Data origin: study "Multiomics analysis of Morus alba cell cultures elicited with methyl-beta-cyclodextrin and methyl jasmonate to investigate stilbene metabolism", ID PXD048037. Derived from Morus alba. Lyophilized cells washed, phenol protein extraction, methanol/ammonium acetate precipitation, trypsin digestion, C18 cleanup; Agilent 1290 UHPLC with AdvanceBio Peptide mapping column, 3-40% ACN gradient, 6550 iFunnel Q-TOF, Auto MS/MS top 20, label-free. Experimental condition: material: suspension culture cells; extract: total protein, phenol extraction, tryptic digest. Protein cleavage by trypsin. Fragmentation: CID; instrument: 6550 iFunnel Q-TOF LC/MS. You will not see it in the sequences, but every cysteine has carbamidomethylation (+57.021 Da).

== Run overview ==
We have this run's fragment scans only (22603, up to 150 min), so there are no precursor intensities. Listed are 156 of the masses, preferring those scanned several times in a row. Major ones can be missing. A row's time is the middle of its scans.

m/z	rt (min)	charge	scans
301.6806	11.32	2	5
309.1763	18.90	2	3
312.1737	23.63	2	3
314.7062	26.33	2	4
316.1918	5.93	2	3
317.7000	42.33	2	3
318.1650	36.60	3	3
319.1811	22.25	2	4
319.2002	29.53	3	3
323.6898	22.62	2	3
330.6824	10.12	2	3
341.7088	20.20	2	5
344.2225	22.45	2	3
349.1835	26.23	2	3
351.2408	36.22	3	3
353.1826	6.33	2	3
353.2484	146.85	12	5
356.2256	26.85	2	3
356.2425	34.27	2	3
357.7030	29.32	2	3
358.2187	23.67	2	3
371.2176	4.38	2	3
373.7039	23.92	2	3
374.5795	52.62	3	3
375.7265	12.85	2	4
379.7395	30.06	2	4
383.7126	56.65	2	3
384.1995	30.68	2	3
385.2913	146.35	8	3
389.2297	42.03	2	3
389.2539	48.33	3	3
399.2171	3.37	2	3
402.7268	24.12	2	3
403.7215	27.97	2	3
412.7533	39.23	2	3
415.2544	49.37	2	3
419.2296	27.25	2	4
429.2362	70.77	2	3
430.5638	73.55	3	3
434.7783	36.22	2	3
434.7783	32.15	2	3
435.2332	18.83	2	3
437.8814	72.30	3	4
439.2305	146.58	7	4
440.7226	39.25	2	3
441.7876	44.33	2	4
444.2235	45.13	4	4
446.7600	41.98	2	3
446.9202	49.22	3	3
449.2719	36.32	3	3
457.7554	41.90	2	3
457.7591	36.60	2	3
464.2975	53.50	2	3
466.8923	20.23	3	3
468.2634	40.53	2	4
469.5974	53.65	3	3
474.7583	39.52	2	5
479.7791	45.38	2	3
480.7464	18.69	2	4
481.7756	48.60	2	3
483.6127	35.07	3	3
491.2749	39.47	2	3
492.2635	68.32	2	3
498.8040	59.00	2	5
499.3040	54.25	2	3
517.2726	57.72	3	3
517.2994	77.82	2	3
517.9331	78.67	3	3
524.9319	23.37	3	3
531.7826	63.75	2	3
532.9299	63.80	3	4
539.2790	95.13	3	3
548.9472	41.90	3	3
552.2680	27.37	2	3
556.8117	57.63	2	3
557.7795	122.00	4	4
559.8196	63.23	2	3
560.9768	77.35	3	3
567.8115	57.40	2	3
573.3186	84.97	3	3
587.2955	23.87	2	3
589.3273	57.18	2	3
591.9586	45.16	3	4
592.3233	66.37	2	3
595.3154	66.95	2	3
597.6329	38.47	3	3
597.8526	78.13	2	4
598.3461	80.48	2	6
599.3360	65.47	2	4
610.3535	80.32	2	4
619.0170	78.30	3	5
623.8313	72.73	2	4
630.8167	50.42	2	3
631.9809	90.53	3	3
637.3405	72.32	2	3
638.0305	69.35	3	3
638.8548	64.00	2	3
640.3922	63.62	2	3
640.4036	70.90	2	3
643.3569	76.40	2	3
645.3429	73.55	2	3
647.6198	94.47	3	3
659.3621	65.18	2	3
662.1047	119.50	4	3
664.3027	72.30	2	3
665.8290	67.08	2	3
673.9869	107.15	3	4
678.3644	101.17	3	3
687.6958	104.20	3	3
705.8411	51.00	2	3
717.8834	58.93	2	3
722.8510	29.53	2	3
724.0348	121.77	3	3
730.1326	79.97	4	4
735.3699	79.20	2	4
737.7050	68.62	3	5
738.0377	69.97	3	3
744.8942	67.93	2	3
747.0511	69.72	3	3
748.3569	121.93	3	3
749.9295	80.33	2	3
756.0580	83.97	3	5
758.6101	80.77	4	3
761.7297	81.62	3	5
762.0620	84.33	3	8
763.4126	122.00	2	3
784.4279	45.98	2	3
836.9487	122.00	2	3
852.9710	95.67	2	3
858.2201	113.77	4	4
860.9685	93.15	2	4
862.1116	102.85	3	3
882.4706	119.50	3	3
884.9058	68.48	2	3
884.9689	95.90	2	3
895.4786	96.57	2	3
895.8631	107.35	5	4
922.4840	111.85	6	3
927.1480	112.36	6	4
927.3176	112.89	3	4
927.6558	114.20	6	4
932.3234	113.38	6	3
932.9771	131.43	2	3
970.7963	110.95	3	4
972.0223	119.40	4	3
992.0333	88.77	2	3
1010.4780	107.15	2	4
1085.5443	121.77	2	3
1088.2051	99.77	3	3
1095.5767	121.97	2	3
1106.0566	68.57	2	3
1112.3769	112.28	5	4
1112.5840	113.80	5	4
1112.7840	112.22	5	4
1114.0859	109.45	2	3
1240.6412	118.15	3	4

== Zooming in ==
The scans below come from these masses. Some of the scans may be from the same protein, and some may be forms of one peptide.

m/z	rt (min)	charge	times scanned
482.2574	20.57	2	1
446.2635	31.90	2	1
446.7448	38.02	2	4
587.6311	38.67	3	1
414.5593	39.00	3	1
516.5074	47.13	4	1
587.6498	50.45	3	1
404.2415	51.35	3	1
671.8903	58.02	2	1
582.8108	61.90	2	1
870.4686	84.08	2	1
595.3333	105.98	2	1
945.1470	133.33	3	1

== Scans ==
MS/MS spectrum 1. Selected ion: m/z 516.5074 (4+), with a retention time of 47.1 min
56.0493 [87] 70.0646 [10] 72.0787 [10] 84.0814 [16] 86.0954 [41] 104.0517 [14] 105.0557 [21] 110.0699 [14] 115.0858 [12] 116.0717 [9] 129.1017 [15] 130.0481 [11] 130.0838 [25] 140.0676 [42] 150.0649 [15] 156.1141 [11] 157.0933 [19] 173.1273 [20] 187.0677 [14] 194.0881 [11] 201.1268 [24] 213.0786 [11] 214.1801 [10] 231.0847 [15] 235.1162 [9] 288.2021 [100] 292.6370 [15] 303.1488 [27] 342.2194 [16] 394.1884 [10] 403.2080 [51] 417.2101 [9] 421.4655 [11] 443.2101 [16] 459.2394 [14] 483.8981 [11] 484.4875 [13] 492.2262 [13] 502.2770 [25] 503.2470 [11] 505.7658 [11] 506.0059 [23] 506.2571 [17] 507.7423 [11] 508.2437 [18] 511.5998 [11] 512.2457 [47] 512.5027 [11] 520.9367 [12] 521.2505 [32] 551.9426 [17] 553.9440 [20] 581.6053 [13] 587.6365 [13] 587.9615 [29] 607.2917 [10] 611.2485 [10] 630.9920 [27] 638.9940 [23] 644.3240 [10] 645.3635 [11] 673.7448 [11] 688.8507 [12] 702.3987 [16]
Potential peptides: unknown

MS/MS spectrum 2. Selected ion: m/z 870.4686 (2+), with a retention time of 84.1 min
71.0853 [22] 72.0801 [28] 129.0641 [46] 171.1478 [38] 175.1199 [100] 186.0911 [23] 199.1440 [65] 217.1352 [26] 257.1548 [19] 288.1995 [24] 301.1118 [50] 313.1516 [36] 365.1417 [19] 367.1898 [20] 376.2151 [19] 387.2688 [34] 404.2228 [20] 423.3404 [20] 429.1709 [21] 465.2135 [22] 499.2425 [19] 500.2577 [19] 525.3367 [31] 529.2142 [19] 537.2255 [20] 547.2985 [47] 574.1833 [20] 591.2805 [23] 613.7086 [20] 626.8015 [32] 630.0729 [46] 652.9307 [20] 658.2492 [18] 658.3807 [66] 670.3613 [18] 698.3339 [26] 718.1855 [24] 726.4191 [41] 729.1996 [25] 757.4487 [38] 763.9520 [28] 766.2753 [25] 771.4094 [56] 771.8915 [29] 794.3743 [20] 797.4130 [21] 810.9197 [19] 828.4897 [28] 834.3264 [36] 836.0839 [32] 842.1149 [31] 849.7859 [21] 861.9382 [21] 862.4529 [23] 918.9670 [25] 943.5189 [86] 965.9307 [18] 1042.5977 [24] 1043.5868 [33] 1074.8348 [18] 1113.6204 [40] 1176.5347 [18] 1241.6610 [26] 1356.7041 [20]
Potential peptides:
1. VVGQDQAVDAVAEAVLR - 99%
From: Chaperone protein (L484_004713, W9RSC3, Morus notabilis)
Fragment matches: 175.1199 (y1) | 288.1995 (y2) | 387.2688 (y3) | 658.3807 (y6) | 757.4487 (y7) | 828.4897 (y8) | 943.5189 (y9) | 1042.5977 (y10) | 1113.6204 (y11) | 1241.6610 (y12) | 1356.7041 (y13) | 771.4094 (y15++) | 199.1440 (b2) | 499.2425 (b5) | 698.3339 (b7) | 797.4130 (b8) | 367.1898 (b4-NH3) | 171.1478 (a2) | 861.9382 (prec-NH3++) | 301.1118 (int. GQD) | 429.1709 (int. GQDQ) | 72.0801 (imm. V)

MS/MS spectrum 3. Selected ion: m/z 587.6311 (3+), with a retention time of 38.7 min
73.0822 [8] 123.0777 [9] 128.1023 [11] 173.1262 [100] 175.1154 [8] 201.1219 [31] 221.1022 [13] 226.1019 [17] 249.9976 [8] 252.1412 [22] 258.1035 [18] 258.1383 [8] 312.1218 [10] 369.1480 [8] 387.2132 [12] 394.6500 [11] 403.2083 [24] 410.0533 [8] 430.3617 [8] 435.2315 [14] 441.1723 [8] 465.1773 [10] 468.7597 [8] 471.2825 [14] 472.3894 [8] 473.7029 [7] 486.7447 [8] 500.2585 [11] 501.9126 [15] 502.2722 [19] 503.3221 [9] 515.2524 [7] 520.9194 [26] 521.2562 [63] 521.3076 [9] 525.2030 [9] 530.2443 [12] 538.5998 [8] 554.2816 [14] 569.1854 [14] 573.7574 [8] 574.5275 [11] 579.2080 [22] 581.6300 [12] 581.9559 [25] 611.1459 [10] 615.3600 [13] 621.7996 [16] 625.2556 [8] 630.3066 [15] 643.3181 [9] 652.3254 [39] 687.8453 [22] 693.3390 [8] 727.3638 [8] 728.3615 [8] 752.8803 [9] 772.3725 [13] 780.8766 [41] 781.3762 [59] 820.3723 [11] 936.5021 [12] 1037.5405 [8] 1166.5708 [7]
Potential peptides:
1. TVGEAHETPHSLVPMR - 99%
From: Putative 12-oxophytodienoate reductase 11 (L484_014299, W9S0R4, Morus notabilis)
Fragment matches: 175.1154 (y1) | 403.2083 (y3) | 502.2722 (y4) | 615.3600 (y5) | 936.5021 (y8) | 468.7597 (y8++) | 1037.5405 (y9) | 652.3254 (y11++) | 687.8453 (y12++) | 501.9126 (y13+++) | 780.8766 (y14++) | 520.9194 (y14+++) | 201.1219 (b2) | 258.1383 (b3) | 530.2443 (b10++) | 573.7574 (b11++) | 630.3066 (b12++) | 728.3615 (b14++) | 643.3181 (y11-H2O++) | 772.3725 (y14-NH3++) | 173.1262 (a2) | 581.6300 (prec-H2O+++) | 581.9559 (prec-NH3+++) | 435.2315 (int. PHSL) | 781.3762 (y14++ isotope)

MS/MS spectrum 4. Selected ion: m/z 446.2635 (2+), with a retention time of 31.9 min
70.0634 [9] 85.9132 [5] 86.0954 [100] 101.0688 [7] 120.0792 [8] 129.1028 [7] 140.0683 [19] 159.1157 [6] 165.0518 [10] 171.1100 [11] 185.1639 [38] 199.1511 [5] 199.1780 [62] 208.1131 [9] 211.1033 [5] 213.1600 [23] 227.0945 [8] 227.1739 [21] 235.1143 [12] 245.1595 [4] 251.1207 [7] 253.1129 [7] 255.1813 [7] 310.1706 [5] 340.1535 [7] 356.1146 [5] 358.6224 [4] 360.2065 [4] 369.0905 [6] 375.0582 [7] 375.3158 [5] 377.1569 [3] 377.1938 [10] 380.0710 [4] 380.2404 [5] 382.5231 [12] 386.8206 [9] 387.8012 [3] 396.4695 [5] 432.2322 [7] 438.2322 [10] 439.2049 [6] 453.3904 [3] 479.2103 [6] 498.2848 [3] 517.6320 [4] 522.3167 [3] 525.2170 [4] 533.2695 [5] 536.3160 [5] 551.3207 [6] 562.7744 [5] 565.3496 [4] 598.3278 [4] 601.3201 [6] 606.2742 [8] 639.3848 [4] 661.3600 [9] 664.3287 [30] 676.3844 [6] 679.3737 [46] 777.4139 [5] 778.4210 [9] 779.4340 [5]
Potential peptides: not identified

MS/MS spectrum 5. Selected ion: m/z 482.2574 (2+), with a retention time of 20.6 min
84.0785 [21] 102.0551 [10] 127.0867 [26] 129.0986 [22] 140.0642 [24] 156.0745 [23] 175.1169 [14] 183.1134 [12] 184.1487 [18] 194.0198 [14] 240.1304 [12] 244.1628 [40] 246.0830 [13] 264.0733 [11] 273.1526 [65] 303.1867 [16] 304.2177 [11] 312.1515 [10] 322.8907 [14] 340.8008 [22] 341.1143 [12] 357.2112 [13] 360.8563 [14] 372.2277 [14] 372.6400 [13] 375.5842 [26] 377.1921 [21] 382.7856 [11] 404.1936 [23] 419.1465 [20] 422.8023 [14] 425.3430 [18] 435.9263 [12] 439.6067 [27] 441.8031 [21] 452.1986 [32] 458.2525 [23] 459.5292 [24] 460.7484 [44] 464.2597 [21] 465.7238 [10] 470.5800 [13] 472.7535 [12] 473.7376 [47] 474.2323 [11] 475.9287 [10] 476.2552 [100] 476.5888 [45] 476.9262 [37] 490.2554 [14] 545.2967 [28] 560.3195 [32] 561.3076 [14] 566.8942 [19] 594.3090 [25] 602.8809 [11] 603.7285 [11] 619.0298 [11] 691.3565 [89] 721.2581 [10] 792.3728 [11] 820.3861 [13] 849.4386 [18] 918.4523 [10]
Potential peptides: unknown

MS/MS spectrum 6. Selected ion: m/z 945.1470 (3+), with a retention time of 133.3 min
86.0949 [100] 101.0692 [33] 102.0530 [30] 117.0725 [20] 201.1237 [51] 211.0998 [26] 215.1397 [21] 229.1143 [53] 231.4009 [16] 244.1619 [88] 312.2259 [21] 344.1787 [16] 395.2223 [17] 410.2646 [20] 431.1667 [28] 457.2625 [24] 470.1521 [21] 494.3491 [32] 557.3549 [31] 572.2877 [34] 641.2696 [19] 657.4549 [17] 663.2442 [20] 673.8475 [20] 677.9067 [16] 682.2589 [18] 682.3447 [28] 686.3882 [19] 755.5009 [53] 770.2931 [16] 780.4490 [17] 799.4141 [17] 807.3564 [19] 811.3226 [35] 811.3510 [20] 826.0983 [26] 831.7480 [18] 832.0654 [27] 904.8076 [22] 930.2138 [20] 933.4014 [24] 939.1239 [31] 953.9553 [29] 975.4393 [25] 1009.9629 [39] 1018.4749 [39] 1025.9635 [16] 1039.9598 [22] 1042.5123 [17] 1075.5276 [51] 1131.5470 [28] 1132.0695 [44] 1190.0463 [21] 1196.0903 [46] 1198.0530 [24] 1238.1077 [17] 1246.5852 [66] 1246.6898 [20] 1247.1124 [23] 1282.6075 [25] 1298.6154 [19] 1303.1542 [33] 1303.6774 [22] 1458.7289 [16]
Potential peptides:
1. LDITELLEDLDAEEDENVVVTLVPK, carrying a sodium ion in place of a proton (+21.982 Da) at an undetermined site - 40%
From: Polyphenol oxidase (L484_012131, W9RDC2, Morus notabilis), if the peptide is right
Fragment matches: 244.1619 (y2) | 557.3549 (y5) | 755.5009 (y7) | 682.3447 (y12++) | 953.9553 (y17++) | 1018.4749 (y18++) | 1131.5470 (y20++) | 1196.0903 (y21++) | 1246.5852 (y22++) | 1303.1542 (y23++) | 229.1143 (b2) | 572.2877 (b5) | 1042.5123 (b9) | 673.8475 (y12-NH3++) | 1009.9629 (y18-NH3++) | 1238.1077 (y22-NH3++) | 780.4490 (b7-H2O) | 201.1237 (a2) | 939.1239 (prec-H2O+++) | 344.1787 (int. ITE) | 457.2625 (int. ITEL) | 86.0949 (imm. L/I) | 102.0530 (imm. E)

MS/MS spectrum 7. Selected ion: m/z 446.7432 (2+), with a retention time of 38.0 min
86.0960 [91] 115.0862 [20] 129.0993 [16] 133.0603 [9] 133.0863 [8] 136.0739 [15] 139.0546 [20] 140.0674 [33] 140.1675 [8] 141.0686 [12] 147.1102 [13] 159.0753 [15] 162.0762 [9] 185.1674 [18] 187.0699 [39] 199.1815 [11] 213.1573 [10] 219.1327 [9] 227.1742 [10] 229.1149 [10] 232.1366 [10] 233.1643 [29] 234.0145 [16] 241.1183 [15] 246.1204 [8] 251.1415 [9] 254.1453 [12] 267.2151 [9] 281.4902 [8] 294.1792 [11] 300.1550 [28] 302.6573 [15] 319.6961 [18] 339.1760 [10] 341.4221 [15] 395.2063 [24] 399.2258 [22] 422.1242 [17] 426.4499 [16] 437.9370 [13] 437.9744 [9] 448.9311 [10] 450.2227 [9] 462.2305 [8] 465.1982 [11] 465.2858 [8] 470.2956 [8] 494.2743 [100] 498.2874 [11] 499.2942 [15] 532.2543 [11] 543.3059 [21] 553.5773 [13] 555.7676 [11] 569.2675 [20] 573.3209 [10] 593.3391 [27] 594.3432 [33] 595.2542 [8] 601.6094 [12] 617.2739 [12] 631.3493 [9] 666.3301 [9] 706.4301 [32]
Potential peptides:
1. ADLVVYGR - 90%
From: a variant or close relative of Putative 12-oxophytodienoate reductase 11 (L484_014299, W9S0R4, Morus notabilis)
Fragment matches: 232.1366 (y2) | 395.2063 (y3) | 494.2743 (y4) | 593.3391 (y5) | 706.4301 (y6) | 187.0699 (b2) | 300.1550 (b3) | 399.2258 (b4) | 498.2874 (b5) | 159.0753 (a2) | 470.2956 (a5) | 86.0960 (imm. L/I) | 136.0739 (imm. Y)

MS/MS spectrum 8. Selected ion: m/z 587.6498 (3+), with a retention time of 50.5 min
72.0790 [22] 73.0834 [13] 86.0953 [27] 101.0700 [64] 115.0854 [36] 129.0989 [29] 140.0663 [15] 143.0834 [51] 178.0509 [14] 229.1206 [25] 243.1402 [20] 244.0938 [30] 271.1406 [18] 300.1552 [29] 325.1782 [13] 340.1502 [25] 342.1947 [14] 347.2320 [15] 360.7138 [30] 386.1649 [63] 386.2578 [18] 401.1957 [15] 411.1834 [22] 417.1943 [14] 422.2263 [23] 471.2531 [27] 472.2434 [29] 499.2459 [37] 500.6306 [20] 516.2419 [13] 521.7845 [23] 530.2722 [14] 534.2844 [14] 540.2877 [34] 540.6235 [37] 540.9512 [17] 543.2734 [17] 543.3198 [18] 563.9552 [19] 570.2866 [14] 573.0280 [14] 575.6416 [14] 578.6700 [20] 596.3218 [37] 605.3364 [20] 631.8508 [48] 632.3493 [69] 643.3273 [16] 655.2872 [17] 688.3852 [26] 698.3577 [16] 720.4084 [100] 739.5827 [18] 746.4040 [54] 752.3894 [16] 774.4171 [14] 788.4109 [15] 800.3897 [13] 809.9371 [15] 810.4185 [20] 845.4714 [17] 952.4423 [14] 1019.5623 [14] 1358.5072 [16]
Potential peptides:
1. AAQDIAATDLAPTHPIR - 90%
From: 14-3-3e protein (A0A0G2SJA8, Morus alba)
Fragment matches: 720.4084 (y6) | 360.7138 (y6++) | 1019.5623 (y9) | 596.3218 (y11++) | 631.8508 (y12++) | 688.3852 (y13++) | 809.9371 (y15++) | 540.2877 (y15+++) | 143.0834 (b2) | 271.1406 (b3) | 386.1649 (b4) | 499.2459 (b5) | 570.2866 (b6) | 774.4171 (y7-NH3) | 115.0854 (a2) | 471.2531 (a5) | 300.1552 (int. DIA) | 86.0953 (imm. L/I) | 101.0700 (imm. Q) | 540.6235 (y15+++ isotope) | 632.3493 (y12++ isotope)

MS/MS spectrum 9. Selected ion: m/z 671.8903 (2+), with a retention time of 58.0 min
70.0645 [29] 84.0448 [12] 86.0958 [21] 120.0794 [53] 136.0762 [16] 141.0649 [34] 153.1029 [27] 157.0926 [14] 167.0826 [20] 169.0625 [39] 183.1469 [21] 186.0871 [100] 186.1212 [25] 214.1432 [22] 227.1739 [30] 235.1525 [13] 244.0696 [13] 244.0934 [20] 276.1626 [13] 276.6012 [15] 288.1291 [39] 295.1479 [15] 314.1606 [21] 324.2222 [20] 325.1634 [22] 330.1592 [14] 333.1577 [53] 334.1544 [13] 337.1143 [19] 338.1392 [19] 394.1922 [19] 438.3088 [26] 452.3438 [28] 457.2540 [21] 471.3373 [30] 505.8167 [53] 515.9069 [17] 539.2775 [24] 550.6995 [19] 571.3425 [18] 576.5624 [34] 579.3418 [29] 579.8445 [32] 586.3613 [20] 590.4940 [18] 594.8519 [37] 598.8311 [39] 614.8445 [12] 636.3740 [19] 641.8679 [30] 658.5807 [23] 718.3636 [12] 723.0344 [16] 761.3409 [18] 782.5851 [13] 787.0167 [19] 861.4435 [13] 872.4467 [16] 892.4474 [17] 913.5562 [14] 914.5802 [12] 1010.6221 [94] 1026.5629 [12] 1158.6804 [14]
Potential peptides:
1. ANFPLTLDKPVK - 99%
From: Polyphenol oxidase (L484_012131, W9RDC2, Morus notabilis)
Fragment matches: 471.3373 (y4) | 586.3613 (y5) | 913.5562 (y8) | 1010.6221 (y9) | 505.8167 (y9++) | 579.3418 (y10++) | 636.3740 (y11++) | 186.0871 (b2) | 333.1577 (b3) | 872.4467 (b8) | 598.8311 (b11++) | 169.0625 (b2-NH3) | 70.0645 (imm. P) | 86.0958 (imm. L/I) | 120.0794 (imm. F) | 579.8445 (y10++ isotope)

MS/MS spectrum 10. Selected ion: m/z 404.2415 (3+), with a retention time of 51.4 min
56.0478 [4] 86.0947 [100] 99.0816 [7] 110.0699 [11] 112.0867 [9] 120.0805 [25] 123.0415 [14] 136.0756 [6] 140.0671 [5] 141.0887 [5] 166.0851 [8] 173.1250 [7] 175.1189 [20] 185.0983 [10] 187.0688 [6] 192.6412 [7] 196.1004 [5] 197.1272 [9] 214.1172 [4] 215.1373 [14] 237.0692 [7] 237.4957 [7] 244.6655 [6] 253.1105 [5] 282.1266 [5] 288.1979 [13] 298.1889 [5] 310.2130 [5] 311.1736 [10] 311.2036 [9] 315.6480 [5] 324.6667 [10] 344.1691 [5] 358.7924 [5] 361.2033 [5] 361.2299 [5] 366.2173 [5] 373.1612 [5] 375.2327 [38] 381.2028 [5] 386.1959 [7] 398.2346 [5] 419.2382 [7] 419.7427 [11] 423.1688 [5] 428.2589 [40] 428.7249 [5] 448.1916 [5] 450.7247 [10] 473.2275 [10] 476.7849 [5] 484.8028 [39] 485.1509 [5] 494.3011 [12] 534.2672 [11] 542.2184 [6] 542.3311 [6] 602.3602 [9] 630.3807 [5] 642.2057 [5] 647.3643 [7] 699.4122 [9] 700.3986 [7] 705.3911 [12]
Potential peptides:
1. EIIRPNLSIR - 90%
From: Protein LIKE COV 2 (L484_016528, W9R2C0, Morus notabilis)
Fragment matches: 175.1189 (y1) | 288.1979 (y2) | 375.2327 (y3) | 244.6655 (y4++) | 602.3602 (y5) | 699.4122 (y6) | 428.2589 (y7++) | 484.8028 (y8++) | 361.2299 (y9+++) | 419.7427 (y7-NH3++) | 494.3011 (b4-H2O) | 705.3911 (b6-H2O) | 215.1373 (a2) | 86.0947 (imm. L/I) | 112.0867 (imm. R-NH3)

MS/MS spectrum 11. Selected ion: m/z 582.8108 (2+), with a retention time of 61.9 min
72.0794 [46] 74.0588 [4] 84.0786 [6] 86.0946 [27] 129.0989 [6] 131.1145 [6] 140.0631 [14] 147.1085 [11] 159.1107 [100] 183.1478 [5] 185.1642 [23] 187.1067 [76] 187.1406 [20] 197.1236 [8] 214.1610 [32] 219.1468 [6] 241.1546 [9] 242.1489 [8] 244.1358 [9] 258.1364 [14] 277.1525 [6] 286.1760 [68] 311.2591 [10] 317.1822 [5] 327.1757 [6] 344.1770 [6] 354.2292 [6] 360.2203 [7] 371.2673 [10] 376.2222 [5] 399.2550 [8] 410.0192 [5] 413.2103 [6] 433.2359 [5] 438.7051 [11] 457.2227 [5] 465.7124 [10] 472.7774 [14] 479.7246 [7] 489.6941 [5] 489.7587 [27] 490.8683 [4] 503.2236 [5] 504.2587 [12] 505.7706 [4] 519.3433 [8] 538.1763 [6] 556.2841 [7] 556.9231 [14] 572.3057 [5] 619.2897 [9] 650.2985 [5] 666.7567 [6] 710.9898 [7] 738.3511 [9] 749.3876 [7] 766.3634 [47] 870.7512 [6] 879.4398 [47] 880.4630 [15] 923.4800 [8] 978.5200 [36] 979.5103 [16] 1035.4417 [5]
Potential peptides:
1. SVVLFDEVEK - 99%
From: Chaperone protein (L484_004713, W9RSC3, Morus notabilis)
Fragment matches: 504.2587 (y4) | 619.2897 (y5) | 766.3634 (y6) | 879.4398 (y7) | 978.5200 (y8) | 489.7587 (y8++) | 187.1067 (b2) | 286.1760 (b3) | 399.2550 (b4) | 159.1107 (a2) | 72.0794 (imm. V) | 86.0946 (imm. L/I)

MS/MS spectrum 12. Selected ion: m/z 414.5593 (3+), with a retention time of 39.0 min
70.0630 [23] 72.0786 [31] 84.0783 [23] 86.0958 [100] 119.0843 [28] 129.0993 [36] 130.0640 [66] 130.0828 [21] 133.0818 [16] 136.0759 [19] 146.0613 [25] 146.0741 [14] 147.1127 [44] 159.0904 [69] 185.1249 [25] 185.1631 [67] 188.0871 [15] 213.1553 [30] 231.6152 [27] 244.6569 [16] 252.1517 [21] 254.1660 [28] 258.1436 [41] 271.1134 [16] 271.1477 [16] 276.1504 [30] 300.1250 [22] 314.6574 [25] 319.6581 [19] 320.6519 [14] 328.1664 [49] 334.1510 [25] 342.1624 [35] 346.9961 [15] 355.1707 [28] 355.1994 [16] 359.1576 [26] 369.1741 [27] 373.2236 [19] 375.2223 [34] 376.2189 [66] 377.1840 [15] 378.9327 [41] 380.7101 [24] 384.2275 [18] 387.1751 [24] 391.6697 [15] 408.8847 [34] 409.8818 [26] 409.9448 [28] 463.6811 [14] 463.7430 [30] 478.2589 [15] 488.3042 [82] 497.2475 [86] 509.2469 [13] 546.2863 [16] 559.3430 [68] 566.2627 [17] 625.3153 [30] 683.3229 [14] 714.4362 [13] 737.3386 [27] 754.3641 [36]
Potential peptides:
1. RPENWALVEK - 99%
From: Adenosine kinase (L484_013051, W9SI26, Morus notabilis)
Fragment matches: 147.1127 (y1) | 276.1504 (y2) | 375.2223 (y3) | 488.3042 (y4) | 244.6569 (y4++) | 559.3430 (y5) | 254.1660 (b2) | 497.2475 (b4) | 683.3229 (b5) | 342.1624 (b5++) | 754.3641 (b6) | 258.1436 (y2-H2O) | 737.3386 (b6-NH3) | 369.1741 (b6-NH3++) | 408.8847 (prec-NH3+++) | 70.0630 (imm. P) | 72.0786 (imm. V) | 86.0958 (imm. L/I) | 159.0904 (imm. W)

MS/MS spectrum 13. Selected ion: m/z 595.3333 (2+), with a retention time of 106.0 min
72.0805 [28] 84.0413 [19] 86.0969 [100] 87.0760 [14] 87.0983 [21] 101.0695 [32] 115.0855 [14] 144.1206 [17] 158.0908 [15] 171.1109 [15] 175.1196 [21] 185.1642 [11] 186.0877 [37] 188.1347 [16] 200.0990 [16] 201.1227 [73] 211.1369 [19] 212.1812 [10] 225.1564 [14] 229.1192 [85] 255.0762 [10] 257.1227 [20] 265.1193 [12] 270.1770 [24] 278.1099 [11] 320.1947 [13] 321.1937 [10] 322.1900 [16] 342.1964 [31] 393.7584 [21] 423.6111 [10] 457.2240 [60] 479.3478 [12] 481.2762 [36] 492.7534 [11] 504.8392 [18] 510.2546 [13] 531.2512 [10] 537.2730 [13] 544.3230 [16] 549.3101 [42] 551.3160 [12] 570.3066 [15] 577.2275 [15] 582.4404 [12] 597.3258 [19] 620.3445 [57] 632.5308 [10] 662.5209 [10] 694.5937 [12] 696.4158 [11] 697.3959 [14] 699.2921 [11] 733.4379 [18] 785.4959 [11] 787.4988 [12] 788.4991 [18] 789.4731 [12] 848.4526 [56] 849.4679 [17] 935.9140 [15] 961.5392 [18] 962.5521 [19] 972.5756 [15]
Potential peptides:
1. DILDIANIFR - 99%
From: Acetolactate synthase small subunit (L484_020364, W9RQN9, Morus notabilis)
Fragment matches: 175.1196 (y1) | 322.1900 (y2) | 549.3101 (y4) | 620.3445 (y5) | 733.4379 (y6) | 848.4526 (y7) | 961.5392 (y8) | 481.2762 (y8++) | 229.1192 (b2) | 342.1964 (b3) | 457.2240 (b4) | 570.3066 (b5) | 158.0908 (y1-NH3) | 201.1227 (a2) | 186.0877 (int. AN) | 86.0969 (imm. L/I)

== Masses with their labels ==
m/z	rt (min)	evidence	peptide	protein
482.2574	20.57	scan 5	unassigned	-
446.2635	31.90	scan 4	unassigned	-
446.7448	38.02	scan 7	ADLVVYGR	a variant or close relative of Putative 12-oxophytodienoate reductase 11 (W9S0R4)
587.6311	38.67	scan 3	TVGEAHETPHSLVPMR	Putative 12-oxophytodienoate reductase 11 (W9S0R4)
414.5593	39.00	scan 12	RPENWALVEK	Adenosine kinase (W9SI26)
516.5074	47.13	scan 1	unassigned	-
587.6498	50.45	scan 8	AAQDIAATDLAPTHPIR	14-3-3e protein (A0A0G2SJA8)
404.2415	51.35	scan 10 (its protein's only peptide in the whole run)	EIIRPNLSIR	Protein LIKE COV 2 (W9R2C0) (rests on one peptide)
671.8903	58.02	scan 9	ANFPLTLDKPVK	Polyphenol oxidase (W9RDC2)
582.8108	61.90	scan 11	SVVLFDEVEK	Chaperone protein (W9RSC3)
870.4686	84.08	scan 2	VVGQDQAVDAVAEAVLR	Chaperone protein (W9RSC3)
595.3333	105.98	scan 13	DILDIANIFR	Acetolactate synthase small subunit (W9RQN9)
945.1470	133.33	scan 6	LDITELLEDLDAEEDENVVVTLVPK and a sodium ion in place of a proton (+21.982 Da), position not fixed by the fragments (only a guess)	Polyphenol oxidase (W9RDC2), if the peptide is right

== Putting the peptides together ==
- Scans 2 and 11: 2 peptides of Chaperone protein (L484_004713, W9RSC3, Morus notabilis). These scans cover residues 571-587 and 673-682 of its 911 residues.
- Scans 3 and 7: 2 peptides of Putative 12-oxophytodienoate reductase 11 (L484_014299, W9S0R4, Morus notabilis) or of its close relatives.